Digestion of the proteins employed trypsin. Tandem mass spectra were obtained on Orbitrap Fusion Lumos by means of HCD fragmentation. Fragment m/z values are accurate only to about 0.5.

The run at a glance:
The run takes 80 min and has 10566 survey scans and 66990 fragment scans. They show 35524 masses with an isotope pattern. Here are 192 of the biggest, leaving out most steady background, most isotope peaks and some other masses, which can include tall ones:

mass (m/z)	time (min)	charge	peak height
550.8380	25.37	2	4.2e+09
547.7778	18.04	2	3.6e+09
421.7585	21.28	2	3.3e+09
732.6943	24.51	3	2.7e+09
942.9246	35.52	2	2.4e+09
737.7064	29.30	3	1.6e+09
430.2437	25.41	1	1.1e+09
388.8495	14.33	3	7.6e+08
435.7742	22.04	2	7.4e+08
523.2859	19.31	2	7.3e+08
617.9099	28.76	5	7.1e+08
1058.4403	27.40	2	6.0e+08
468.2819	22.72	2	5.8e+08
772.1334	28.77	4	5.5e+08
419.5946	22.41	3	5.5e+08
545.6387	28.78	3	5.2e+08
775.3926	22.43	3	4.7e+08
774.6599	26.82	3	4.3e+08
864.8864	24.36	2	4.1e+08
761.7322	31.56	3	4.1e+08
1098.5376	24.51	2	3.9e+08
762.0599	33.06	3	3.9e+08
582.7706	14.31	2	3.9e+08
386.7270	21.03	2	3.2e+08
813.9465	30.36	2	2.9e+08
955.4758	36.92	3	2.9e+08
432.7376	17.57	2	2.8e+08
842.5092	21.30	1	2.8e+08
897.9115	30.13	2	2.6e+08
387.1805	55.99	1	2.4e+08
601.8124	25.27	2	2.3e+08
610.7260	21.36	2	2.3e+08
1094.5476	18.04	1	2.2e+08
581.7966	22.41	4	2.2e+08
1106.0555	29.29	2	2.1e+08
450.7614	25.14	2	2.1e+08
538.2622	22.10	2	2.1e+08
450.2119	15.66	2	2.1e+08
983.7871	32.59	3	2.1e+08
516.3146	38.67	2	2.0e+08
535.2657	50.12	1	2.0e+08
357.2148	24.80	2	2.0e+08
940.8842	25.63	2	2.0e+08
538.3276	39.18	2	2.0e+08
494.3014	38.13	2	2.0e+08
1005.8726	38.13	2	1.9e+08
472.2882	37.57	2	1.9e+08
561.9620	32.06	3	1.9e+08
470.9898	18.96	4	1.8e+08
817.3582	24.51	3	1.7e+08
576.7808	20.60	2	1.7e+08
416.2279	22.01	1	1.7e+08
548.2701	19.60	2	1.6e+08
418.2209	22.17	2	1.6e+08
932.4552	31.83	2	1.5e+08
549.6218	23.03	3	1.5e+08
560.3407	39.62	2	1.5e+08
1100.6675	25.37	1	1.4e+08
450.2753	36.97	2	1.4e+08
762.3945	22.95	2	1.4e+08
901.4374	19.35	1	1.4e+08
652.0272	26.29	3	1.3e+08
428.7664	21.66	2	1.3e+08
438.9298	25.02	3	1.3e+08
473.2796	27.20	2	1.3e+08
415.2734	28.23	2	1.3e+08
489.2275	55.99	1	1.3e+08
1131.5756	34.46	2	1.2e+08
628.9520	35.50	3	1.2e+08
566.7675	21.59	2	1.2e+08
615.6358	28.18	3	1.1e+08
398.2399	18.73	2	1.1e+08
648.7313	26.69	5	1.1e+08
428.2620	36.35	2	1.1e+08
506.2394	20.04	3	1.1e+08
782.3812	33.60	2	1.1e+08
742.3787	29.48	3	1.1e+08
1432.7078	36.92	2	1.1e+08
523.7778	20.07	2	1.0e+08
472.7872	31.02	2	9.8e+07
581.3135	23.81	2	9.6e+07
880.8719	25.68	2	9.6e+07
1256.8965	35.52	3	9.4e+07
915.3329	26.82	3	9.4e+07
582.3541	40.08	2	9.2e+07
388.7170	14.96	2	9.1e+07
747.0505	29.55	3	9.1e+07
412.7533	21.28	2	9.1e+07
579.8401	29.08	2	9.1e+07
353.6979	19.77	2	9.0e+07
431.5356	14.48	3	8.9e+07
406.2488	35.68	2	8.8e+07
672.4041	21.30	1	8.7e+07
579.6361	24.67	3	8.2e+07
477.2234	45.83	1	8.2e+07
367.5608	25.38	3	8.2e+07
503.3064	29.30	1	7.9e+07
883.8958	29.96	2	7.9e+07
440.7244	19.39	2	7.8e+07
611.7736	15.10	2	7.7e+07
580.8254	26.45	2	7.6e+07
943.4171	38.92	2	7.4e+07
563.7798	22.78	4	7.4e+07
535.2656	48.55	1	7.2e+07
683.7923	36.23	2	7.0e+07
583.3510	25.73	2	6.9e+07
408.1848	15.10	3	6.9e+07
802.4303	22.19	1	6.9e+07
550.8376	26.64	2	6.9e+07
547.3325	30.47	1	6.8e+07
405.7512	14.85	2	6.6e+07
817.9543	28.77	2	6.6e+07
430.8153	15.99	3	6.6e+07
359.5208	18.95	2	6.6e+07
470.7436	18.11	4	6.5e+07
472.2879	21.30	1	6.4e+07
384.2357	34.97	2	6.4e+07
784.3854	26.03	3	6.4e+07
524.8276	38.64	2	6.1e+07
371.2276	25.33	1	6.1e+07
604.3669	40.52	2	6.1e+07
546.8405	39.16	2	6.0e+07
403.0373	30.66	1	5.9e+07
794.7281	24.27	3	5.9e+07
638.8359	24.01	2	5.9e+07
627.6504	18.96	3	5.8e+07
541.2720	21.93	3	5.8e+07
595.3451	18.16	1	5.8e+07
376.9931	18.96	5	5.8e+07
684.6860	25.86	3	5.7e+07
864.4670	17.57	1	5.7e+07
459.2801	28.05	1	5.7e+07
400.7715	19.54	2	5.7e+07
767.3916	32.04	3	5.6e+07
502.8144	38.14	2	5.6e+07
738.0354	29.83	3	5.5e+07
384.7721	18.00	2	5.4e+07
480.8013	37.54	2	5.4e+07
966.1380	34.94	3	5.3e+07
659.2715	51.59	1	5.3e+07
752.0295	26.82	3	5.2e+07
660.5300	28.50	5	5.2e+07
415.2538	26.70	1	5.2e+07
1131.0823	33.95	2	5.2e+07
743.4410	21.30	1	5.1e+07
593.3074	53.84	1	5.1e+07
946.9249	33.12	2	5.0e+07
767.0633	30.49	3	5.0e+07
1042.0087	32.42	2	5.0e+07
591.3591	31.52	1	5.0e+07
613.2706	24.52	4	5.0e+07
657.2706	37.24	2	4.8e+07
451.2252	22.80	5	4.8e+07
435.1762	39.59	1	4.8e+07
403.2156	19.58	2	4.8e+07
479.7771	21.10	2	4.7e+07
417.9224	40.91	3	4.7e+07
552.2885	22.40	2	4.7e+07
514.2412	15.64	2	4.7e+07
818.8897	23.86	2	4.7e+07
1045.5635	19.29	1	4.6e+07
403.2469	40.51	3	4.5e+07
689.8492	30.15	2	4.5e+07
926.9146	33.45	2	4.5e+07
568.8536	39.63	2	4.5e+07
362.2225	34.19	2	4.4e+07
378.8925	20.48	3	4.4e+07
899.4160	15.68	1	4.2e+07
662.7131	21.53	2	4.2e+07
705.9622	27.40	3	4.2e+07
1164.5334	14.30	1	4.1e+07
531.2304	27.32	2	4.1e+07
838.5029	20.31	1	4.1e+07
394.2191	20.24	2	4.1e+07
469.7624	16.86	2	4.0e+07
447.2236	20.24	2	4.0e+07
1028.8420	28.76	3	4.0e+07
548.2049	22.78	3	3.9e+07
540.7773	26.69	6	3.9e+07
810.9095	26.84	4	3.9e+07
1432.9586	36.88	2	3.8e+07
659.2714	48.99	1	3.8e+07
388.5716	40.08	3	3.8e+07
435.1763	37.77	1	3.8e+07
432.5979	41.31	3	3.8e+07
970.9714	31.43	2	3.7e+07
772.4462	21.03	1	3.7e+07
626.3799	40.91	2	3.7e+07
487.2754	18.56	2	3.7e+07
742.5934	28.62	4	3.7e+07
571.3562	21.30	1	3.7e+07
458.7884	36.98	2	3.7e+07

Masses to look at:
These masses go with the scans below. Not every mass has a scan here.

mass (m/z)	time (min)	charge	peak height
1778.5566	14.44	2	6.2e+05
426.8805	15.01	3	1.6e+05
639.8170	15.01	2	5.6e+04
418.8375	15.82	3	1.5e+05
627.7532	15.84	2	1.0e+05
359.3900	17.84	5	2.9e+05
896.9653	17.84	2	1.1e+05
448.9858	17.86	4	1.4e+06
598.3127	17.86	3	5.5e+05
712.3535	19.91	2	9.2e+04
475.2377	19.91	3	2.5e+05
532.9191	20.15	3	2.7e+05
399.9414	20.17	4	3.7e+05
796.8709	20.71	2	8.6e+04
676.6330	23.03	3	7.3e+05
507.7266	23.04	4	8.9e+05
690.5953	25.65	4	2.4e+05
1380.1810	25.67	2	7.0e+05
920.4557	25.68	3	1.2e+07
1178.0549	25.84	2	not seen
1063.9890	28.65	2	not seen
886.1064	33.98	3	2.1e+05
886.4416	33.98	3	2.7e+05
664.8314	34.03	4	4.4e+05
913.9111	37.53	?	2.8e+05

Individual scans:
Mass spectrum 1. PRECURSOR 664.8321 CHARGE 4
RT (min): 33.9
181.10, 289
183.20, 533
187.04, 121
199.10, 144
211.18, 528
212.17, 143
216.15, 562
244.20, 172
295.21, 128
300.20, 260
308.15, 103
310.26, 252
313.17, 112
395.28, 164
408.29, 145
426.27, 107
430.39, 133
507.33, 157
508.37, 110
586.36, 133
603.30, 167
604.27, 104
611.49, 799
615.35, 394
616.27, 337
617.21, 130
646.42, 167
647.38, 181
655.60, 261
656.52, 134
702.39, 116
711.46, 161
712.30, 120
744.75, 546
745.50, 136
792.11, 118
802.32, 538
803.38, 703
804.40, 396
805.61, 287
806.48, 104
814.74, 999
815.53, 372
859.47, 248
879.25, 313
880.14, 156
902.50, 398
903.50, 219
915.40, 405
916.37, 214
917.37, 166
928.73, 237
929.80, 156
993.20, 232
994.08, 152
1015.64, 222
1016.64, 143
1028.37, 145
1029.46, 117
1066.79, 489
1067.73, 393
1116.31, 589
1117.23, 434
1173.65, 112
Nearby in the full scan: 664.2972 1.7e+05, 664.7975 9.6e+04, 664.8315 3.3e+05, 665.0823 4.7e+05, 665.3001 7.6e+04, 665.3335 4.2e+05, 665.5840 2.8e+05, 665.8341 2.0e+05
Likeliest peptide: SQPIVFEVFGHYQQHPFPPLC[Carboxymethyl]K (almost certain, 99%)
Ions assigned:
199.10: b2-NH3
211.18: y3^2
216.15: b2
295.21: b3-H2O
308.15: y2
313.17: b3
408.29: b4-H2O
426.27: b4
430.39: y7^2
507.33: b5-H2O
615.35: y5
744.75: y18^3
814.74: y20^3
859.47: y7
879.25: y14^2
928.73: y15^2
993.20: y16^2
1066.79: y17^2
1116.31: y18^2

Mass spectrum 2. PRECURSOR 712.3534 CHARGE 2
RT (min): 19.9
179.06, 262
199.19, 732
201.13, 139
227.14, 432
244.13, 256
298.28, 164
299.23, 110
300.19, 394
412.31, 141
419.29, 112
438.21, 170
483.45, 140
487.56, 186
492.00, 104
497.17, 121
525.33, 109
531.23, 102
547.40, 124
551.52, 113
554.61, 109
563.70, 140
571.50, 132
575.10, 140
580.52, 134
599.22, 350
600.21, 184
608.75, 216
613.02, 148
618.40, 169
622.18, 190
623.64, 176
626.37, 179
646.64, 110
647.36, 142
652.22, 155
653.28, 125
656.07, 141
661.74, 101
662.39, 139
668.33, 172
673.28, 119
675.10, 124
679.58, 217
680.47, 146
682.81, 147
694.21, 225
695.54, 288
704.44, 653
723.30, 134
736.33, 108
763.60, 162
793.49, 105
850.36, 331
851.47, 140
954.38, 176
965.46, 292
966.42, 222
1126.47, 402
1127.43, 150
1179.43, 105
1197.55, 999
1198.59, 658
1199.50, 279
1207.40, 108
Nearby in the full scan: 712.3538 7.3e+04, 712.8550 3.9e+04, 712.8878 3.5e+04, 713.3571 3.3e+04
Likeliest peptide: IIAC[Carboxymethyl]DGGGGALGHPK (almost certain, 99%)
Ions assigned:
199.19: a2
227.14: b2
244.13: y2
298.28: b3
438.21: y4
483.45: y11^2
563.70: y12^2
599.22: y13^2
736.33: y8
793.49: y9
850.36: y10
851.47: y10 13C
965.46: y11
966.42: y11 13C
1126.47: y12
1127.43: y12 13C
1197.55: y13
1198.59: y13 13C

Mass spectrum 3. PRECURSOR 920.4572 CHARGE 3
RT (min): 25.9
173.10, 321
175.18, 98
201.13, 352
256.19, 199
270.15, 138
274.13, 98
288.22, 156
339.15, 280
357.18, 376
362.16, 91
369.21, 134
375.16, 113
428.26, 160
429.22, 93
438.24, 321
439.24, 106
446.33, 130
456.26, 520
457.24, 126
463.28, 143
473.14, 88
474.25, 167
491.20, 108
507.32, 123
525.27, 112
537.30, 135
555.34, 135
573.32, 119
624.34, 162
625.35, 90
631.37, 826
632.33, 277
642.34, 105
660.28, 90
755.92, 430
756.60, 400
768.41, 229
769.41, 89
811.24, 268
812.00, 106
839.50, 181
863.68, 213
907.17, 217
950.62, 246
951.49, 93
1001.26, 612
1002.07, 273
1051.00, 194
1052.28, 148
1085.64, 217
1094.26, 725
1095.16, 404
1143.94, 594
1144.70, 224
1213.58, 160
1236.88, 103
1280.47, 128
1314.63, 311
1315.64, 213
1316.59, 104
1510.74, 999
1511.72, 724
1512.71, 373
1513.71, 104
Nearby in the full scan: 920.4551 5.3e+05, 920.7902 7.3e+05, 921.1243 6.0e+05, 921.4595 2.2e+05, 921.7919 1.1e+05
Likeliest peptide: SLSSVVSVTSSSQPVTC[Carboxymethyl]NVAHPATNTK (almost certain, 99%)
Ions assigned:
173.10: a2
201.13: b2
270.15: b3-H2O
288.22: b3
357.18: b4-H2O
362.16: y3
375.16: b4
446.33: y4-NH3 or a5
456.26: b5-H2O
457.24: b5-H2O 13C
463.28: y4
474.25: b5
555.34: b6-H2O
573.32: b6
631.37: y6
632.33: y6 13C
642.34: b7-H2O
660.28: b7
755.92: y14^2
768.41: y7
769.41: y7 13C
839.50: y8
863.68: y16^2
907.17: y17^2
950.62: y18^2
1001.26: y19^2
1051.00: y20^2
1094.26: y21^2
1143.94: y22^2
1213.58: y11
1236.88: y24^2
1280.47: y25^2
1314.63: y12
1315.64: y12 13C
1510.74: y14
1511.72: y14 13C

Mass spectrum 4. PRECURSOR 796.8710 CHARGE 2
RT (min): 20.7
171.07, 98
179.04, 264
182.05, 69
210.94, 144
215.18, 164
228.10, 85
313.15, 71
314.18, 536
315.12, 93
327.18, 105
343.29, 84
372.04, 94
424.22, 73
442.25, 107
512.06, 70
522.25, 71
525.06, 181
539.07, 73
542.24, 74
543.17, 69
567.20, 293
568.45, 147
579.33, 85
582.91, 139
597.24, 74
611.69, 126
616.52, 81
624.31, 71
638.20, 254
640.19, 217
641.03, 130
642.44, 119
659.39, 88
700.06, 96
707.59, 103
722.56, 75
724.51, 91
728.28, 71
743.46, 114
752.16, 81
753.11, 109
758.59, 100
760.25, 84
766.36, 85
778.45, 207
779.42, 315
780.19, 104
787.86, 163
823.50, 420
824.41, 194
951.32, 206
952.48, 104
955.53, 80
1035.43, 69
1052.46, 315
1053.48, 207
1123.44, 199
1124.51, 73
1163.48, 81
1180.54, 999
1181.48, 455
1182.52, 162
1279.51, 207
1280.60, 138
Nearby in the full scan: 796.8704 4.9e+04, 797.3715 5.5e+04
Likeliest peptide: VDVVGATQGQAGSC[Carboxymethyl]SR (almost certain, 99%)
Ions assigned:
215.18: b2
314.18: b3
442.25: a5
567.20: y5
624.31: b7-H2O
638.20: y6
640.19: y13^2
642.44: b7
766.36: y7
787.86: p-H2O^2
823.50: y8
824.41: y8 13C
951.32: y9
952.48: y9 13C
955.53: b10
1035.43: y10-NH3
1052.46: y10
1053.48: y10 13C
1123.44: y11
1124.51: y11 13C
1163.48: y12-NH3
1180.54: y12
1181.48: y12 13C
1279.51: y13
1280.60: y13 13C

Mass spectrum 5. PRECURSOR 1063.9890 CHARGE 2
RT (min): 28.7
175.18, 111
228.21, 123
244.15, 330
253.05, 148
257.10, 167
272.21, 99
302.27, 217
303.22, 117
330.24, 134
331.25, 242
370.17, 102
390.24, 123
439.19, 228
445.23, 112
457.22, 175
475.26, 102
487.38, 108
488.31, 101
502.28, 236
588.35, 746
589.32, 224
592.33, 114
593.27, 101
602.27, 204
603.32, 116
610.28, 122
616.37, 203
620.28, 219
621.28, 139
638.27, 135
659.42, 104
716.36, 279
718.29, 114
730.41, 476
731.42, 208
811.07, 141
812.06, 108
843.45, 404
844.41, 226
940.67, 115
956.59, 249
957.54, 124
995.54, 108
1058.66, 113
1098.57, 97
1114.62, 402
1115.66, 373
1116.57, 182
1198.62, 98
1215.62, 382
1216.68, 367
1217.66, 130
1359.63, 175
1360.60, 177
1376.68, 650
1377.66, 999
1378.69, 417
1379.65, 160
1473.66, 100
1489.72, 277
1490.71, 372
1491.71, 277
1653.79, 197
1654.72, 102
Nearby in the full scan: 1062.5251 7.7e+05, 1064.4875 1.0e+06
Likeliest peptide: SADGGSYIC[Carboxymethyl]TGTLLNNGNSPK (almost certain, 99%)
Ions assigned:
244.15: y2
257.10: b3-NH3
331.25: y3 or b4
370.17: b5-H2O
445.23: y4
457.22: b6-H2O
475.26: b6
502.28: y5
610.28: a7
616.37: y6
620.28: b7-H2O
638.27: b7
730.41: y7
731.42: y7 13C
843.45: y8
844.41: y8 13C
956.59: y9
957.54: y9 13C
1114.62: y11
1198.62: y12-NH3
1215.62: y12
1216.68: y12 13C
1359.63: y13-NH3
1360.60: y13-NH3 13C
1376.68: y13
1489.72: y14

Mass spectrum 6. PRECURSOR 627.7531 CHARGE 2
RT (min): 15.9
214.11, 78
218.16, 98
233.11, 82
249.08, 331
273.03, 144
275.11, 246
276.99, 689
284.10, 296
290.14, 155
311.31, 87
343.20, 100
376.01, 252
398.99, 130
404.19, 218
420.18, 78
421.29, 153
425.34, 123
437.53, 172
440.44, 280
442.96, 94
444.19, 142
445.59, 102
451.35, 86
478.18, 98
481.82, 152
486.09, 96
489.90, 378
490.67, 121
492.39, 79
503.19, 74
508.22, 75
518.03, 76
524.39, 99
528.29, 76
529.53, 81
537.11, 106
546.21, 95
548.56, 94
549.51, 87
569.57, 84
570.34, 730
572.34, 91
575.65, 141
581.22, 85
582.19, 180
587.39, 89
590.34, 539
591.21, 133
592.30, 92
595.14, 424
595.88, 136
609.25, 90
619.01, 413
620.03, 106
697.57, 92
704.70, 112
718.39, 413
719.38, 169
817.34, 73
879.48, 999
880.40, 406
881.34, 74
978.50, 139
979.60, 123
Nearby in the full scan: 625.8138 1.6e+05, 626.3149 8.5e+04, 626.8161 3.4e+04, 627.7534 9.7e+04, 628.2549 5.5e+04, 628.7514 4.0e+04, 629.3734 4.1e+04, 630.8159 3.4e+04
Likeliest peptide: DC[Carboxymethyl]VC[Carboxymethyl]KGEEGAK (almost certain, 99%)
Ions assigned:
218.16: y2
249.08: a2
275.11: y3
276.99: b2
376.01: b3
404.19: y4
440.44: y8^2
489.90: y9^2
537.11: b4
570.34: y10^2
590.34: y6
591.21: y6 13C
619.01: p-H2O^2
718.39: y7
719.38: y7 13C
879.48: y8
880.40: y8 13C
978.50: y9

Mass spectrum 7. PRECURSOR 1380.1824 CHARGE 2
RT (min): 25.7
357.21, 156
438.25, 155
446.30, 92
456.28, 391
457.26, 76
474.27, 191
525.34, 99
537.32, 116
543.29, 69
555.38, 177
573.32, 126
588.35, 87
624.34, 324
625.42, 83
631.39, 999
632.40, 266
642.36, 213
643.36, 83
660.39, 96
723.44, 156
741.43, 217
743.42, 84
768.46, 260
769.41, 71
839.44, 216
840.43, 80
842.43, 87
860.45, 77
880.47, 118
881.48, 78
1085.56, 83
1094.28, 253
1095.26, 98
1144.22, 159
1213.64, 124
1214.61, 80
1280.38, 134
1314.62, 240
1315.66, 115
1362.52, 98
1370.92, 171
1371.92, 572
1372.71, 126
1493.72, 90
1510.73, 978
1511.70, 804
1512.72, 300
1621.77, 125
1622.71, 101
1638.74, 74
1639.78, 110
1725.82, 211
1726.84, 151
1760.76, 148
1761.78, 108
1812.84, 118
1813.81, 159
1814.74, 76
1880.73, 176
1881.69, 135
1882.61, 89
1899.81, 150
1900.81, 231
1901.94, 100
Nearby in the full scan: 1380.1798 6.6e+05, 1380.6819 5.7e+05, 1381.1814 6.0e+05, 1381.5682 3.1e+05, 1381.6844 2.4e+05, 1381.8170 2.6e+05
Same neutral mass as scan 3, in a different charge state and at about the same time. Shared peaks include scan 3's y6, y7, y8, y11, y12, y14, y21^2 and y25^2.
Likeliest peptide: SLSSVVSVTSSSQPVTC[Carboxymethyl]NVAHPATNTK (almost certain, 99%)
Ions assigned:
357.21: b4-H2O
446.30: a5
456.28: b5-H2O
474.27: b5
555.38: b6-H2O
573.32: b6
631.39: y6
642.36: b7-H2O
643.36: b7-H2O 13C
660.39: b7
741.43: b8-H2O
768.46: y7
769.41: y7 13C
839.44: y8
840.43: y8 13C
842.43: b9-H2O
860.45: b9
1094.28: y21^2
1213.64: y11
1214.61: y11 13C
1280.38: y25^2
1314.62: y12
1315.66: y12 13C
1493.72: y14-NH3
1510.73: y14
1511.70: y14 13C
1621.77: y15-NH3
1622.71: y15-NH3 13C
1638.74: y15
1725.82: y16
1726.84: y16 13C
1812.84: y17
1813.81: y17 13C
1899.81: y18

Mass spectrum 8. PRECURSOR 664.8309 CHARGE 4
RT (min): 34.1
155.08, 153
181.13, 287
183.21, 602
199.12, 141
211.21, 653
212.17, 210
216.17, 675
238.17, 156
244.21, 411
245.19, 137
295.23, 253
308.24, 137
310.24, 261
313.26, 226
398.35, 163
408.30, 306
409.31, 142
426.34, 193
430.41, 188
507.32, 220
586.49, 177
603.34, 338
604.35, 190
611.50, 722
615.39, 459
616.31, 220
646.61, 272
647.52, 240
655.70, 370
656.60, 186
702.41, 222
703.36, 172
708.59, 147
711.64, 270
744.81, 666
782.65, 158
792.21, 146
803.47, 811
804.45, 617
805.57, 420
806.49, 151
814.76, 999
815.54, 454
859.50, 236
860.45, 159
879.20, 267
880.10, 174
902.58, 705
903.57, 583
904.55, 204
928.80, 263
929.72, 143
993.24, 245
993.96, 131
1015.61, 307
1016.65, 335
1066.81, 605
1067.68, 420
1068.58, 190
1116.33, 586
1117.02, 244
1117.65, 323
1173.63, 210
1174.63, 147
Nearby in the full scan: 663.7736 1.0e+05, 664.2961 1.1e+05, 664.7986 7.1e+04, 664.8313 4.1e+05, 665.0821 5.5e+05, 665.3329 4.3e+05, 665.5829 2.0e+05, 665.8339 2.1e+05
The same precursor as scan 1 and at about the same time. Recurring here: that scan's y7^2, y14^2, y15^2, y16^2, y17^2, y18^2, y18^3 and y20^3.
Likeliest peptide: SQPIVFEVFGHYQQHPFPPLC[Carboxymethyl]K (almost certain, 99%)
Ions assigned:
199.12: b2-NH3
211.21: y3^2
216.17: b2
295.23: b3-H2O
308.24: y2 or y5^2
313.26: b3
408.30: b4-H2O
426.34: b4
430.41: y7^2
507.32: b5-H2O
586.49: y14^3
615.39: y5
616.31: y5 13C
708.59: y11^2
711.64: y17^3
744.81: y18^3
814.76: y20^3
859.50: y7
860.45: y7 13C
879.20: y14^2
928.80: y15^2
993.24: y16^2
1066.81: y17^2
1116.33: y18^2

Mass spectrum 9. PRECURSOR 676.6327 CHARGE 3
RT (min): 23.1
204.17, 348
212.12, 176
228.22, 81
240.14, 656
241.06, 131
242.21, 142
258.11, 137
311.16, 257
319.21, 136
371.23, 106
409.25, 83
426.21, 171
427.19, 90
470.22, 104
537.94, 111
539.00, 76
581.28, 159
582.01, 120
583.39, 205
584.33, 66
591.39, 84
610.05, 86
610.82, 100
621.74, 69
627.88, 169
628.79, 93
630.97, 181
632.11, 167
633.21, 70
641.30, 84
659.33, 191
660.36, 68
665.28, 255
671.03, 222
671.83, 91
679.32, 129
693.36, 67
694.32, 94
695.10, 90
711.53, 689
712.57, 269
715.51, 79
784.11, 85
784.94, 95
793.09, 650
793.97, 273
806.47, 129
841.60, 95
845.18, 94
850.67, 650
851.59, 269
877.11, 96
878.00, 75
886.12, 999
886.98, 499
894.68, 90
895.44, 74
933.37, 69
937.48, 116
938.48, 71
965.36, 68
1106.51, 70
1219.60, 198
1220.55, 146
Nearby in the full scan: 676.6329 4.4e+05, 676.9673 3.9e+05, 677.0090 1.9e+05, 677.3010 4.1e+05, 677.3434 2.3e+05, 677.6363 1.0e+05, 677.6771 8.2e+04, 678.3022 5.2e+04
Likeliest peptide: EQADYC[Carboxymethyl]VSHMKPYVDGK (almost certain, 99%)
Ions assigned:
204.17: y2
240.14: b2-H2O
258.11: b2
311.16: b3-H2O
319.21: y3
426.21: b4-H2O
581.28: y5
621.74: y11-H2O^2
630.97: y11^2
671.03: p-H2O^3
711.53: y12^2
715.51: b12-H2O^2
793.09: y13^2
806.47: y7
850.67: y14^2
886.12: y15^2
937.48: y8
938.48: y8 13C

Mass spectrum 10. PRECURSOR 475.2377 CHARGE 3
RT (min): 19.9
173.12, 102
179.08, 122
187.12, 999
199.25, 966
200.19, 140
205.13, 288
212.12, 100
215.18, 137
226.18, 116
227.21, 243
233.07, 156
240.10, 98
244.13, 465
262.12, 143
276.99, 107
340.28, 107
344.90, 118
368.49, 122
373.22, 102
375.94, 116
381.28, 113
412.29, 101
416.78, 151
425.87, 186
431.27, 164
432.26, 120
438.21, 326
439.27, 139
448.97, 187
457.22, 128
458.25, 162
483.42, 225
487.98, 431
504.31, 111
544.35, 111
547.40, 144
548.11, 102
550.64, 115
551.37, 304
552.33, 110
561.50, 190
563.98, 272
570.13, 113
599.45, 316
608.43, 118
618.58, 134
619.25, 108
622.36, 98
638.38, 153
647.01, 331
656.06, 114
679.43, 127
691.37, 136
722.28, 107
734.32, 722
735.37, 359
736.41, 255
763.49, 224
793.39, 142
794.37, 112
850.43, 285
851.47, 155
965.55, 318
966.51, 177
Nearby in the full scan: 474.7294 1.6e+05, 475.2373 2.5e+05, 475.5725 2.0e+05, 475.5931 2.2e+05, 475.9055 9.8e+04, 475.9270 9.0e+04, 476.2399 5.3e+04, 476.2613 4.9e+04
Same neutral mass as scan 2, in a different charge state and at about the same time. Recurring here: scan 2's y2, y4, y9, y10, y11, y11^2, y12^2 and y13^2.
Likeliest peptide: IIAC[Carboxymethyl]DGGGGALGHPK (almost certain, 99%)
Ions assigned:
199.25: a2
226.18: y2-H2O
227.21: b2
244.13: y2
340.28: y7^2
344.90: b7^2
373.22: b8^2
381.28: y3
425.87: y10^2
431.27: a4
438.21: y4
483.42: y11^2
551.37: y5
552.33: y5 13C
563.98: y12^2
599.45: y13^2
622.36: y6
656.06: y14^2
679.43: y7
793.39: y9
850.43: y10
851.47: y10 13C
965.55: y11
966.51: y11 13C

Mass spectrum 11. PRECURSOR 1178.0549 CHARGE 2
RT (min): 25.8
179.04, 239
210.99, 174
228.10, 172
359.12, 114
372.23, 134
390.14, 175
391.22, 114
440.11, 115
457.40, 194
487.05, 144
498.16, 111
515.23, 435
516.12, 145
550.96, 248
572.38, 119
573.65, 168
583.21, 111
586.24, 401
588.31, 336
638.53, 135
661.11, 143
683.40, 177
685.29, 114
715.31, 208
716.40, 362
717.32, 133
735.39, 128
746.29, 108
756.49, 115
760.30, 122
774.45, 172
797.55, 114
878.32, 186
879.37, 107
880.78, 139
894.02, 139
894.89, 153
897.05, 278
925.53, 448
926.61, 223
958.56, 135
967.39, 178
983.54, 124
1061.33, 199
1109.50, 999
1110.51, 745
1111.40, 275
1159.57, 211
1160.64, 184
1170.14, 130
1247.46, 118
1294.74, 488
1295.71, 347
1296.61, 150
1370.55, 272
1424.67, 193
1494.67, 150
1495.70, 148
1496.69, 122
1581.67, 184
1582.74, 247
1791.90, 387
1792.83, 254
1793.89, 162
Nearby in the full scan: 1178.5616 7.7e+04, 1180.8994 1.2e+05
Likeliest peptide: SSSGASSPLSAEGQPSPLEAPNER (highly likely, 90%)
Ions assigned:
372.23: b5-H2O
390.14: b5
498.16: y4-NH3
515.23: y4
516.12: y4 13C
586.24: y5
661.11: b8
715.31: y6
746.29: a9
774.45: b9
925.53: y8
926.61: y8 13C
983.54: y19^2
1061.33: b12
1109.50: y10
1110.51: y10 13C
1294.74: y12
1295.71: y12 13C
1494.67: y14
1495.70: y14 13C
1581.67: y15
1791.90: y17
1792.83: y17 13C

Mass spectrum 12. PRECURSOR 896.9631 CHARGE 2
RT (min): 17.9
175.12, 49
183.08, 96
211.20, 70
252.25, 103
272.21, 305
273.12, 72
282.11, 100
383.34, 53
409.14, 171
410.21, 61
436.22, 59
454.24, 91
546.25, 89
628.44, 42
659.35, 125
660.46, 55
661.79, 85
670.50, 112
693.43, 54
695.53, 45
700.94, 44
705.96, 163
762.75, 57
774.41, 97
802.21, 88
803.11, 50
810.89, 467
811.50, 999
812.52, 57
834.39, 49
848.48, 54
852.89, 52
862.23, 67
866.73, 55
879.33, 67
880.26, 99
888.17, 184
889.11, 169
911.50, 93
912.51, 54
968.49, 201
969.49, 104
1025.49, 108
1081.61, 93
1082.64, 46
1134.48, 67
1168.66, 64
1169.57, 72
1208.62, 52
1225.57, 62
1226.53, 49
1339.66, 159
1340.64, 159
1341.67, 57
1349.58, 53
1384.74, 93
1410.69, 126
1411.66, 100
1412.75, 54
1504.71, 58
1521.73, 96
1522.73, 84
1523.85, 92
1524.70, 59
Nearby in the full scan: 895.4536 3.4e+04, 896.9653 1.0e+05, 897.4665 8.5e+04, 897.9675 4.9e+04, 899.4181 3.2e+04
Likeliest peptide: ATPIANGSLGHDIHHPR (almost certain, 99%)
Ions assigned:
175.12: y1
252.25: b3-H2O
272.21: y2
383.34: b4
409.14: y3
410.21: y3 13C
436.22: b5-H2O
454.24: b5
546.25: y4
659.35: y5
660.46: y5 13C
670.50: y12^2
705.96: y13^2
774.41: y6
810.89: y15^2
888.17: p-H2O^2
911.50: y7
912.51: y7 13C
968.49: y8
969.49: y8 13C
1081.61: y9
1082.64: y9 13C
1134.48: b12
1168.66: y10
1208.62: y11-NH3
1225.57: y11
1226.53: y11 13C
1339.66: y12
1340.64: y12 13C
1384.74: b14
1410.69: y13
1411.66: y13 13C
1504.71: b15-NH3
1521.73: b15
1522.73: b15 13C
1523.85: y14
1524.70: y14 13C

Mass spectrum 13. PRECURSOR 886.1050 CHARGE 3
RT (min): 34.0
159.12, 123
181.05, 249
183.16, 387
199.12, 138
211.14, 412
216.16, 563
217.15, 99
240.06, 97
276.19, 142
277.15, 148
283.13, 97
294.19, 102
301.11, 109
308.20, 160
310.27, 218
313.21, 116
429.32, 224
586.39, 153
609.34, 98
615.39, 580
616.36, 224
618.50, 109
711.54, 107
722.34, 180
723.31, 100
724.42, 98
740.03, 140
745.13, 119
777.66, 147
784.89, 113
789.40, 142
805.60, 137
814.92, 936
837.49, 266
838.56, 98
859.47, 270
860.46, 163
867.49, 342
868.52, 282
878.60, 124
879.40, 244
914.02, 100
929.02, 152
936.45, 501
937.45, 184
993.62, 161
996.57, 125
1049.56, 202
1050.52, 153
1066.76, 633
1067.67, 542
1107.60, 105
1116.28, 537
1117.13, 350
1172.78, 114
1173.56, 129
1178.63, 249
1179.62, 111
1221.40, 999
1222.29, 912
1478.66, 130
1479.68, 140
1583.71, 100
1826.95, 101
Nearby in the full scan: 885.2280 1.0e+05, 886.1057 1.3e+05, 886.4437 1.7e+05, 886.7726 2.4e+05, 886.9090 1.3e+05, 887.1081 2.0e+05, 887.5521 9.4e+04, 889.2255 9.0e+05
The same neutral mass as scan 8, at another charge and at about the same time. Recurring here: that scan's y3^2, y5, y7, y14^2, y14^3, y17^2, y17^3 and y18^2.
Likeliest peptide: SQPIVFEVFGHYQQHPFPPLC[Carboxymethyl]K (almost certain, 99%)
Ions assigned:
199.12: b2-NH3
211.14: y3^2
216.16: b2
308.20: y2
313.21: b3
586.39: y14^3
615.39: y5
616.36: y5 13C
711.54: y17^3
805.60: y13^2
837.49: b21^3
859.47: y7
860.46: y7 13C
879.40: y14^2
996.57: y8
1066.76: y17^2
1116.28: y18^2
1172.78: y19^2
1221.40: y20^2

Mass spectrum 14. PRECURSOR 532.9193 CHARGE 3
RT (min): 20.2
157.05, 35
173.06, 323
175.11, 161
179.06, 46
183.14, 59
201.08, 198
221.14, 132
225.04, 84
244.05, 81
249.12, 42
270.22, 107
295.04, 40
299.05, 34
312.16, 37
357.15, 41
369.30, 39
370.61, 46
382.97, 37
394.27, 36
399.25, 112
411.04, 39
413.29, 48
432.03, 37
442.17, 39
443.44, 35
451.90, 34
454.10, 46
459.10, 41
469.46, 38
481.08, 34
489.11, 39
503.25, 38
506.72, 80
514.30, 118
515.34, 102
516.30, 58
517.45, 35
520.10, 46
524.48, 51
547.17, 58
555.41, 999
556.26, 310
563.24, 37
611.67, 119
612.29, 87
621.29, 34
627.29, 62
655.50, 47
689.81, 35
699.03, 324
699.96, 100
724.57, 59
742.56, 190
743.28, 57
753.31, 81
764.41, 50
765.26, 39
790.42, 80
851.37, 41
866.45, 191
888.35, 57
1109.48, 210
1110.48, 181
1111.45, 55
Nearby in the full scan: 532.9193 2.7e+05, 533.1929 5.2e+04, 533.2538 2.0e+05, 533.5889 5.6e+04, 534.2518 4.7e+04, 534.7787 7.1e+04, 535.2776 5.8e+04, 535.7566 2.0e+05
Likeliest peptide: LSSSLPC[Carboxymethyl]SHLDSHR (almost certain, 99%)
Ions assigned:
173.06: a2
175.11: y1
183.14: b2-H2O
201.08: b2
270.22: b3-H2O
312.16: y2
357.15: b4-H2O
399.25: y3
506.72: y8^2
514.30: y4
555.41: y9^2
611.67: y10^2
627.29: y5
655.50: y11^2
699.03: y12^2
742.56: y13^2
764.41: y6
851.37: y7
1109.48: y9
1110.48: y9 13C

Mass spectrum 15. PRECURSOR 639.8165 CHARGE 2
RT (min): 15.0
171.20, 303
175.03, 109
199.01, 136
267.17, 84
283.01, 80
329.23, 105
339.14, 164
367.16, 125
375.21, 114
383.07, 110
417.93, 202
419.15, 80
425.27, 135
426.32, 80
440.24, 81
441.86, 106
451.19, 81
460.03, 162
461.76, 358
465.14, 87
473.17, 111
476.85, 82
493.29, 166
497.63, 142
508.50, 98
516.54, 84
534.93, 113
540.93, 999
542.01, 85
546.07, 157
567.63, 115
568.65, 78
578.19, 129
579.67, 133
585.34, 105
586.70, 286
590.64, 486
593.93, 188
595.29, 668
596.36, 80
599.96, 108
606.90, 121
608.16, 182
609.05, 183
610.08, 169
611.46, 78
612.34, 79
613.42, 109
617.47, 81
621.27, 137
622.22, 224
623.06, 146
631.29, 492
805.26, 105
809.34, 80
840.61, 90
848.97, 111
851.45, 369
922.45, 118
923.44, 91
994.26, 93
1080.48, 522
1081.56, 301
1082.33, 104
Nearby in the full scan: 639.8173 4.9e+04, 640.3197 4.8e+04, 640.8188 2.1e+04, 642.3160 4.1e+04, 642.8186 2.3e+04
Likeliest peptide: VVSAAHC[Carboxymethyl]YKSR (almost certain, 99%)
Ions assigned:
171.20: a2
175.03: y1
199.01: b2
283.01: b6^2
329.23: a4
339.14: b4-H2O
461.76: y7^2
540.93: y9^2
590.64: y10^2
631.29: p-H2O^2
851.45: y6
922.45: y7
1080.48: y9
1081.56: y9 13C

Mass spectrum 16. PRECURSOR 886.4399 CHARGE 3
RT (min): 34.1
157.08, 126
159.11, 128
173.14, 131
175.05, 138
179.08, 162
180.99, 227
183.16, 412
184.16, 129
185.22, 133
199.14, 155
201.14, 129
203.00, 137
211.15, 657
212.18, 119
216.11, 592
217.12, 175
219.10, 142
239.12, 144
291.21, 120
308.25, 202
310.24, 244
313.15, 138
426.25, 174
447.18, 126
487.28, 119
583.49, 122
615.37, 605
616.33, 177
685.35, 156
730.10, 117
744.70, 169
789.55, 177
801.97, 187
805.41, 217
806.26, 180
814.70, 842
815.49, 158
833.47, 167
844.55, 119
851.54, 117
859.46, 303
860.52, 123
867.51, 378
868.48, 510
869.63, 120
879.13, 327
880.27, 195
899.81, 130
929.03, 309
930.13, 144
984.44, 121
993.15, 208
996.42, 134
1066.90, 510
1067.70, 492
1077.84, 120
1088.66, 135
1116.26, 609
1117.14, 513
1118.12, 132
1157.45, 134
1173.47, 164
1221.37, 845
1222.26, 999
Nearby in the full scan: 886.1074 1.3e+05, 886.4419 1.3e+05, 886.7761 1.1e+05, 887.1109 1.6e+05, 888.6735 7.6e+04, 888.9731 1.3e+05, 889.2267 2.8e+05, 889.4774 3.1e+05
Likeliest peptide: SQPIVFEVFGHYQQHPFPPLC[Carboxymethyl]K picked at isotope +1 (highly likely, 95%)
Ions assigned:
199.14: b2-NH3
211.15: y3^2
216.11: b2
291.21: y2-NH3
308.25: y2
313.15: b3
426.25: b4
615.37: y5
616.33: y5 13C
744.70: y18^3
805.41: y13^2
814.70: y20^3
859.46: y7
860.52: y7 13C
879.13: y14^2
899.81: b15^2
993.15: y16^2
996.42: y8
1066.90: y17^2
1116.26: y18^2
1221.37: y20^2

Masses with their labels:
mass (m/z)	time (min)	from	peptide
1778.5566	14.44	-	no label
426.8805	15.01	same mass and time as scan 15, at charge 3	VVSAAHC[Carboxymethyl]YKSR
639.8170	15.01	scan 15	VVSAAHC[Carboxymethyl]YKSR
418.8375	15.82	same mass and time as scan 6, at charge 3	DC[Carboxymethyl]VC[Carboxymethyl]KGEEGAK
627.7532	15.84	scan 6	DC[Carboxymethyl]VC[Carboxymethyl]KGEEGAK
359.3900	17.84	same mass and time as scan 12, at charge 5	ATPIANGSLGHDIHHPR
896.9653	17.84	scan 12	ATPIANGSLGHDIHHPR
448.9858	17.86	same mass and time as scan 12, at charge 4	ATPIANGSLGHDIHHPR
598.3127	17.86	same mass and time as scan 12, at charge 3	ATPIANGSLGHDIHHPR
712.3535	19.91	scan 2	IIAC[Carboxymethyl]DGGGGALGHPK
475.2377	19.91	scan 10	IIAC[Carboxymethyl]DGGGGALGHPK
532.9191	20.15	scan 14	LSSSLPC[Carboxymethyl]SHLDSHR
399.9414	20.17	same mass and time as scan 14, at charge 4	LSSSLPC[Carboxymethyl]SHLDSHR
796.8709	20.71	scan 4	VDVVGATQGQAGSC[Carboxymethyl]SR
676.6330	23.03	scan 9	EQADYC[Carboxymethyl]VSHMKPYVDGK
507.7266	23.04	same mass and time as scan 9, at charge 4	EQADYC[Carboxymethyl]VSHMKPYVDGK
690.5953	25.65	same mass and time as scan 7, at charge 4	SLSSVVSVTSSSQPVTC[Carboxymethyl]NVAHPATNTK
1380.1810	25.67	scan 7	SLSSVVSVTSSSQPVTC[Carboxymethyl]NVAHPATNTK
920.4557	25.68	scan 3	SLSSVVSVTSSSQPVTC[Carboxymethyl]NVAHPATNTK
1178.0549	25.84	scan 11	SSSGASSPLSAEGQPSPLEAPNER
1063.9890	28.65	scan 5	SADGGSYIC[Carboxymethyl]TGTLLNNGNSPK
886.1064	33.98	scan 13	SQPIVFEVFGHYQQHPFPPLC[Carboxymethyl]K
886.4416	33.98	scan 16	SQPIVFEVFGHYQQHPFPPLC[Carboxymethyl]K picked at isotope +1
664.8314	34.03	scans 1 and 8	SQPIVFEVFGHYQQHPFPPLC[Carboxymethyl]K
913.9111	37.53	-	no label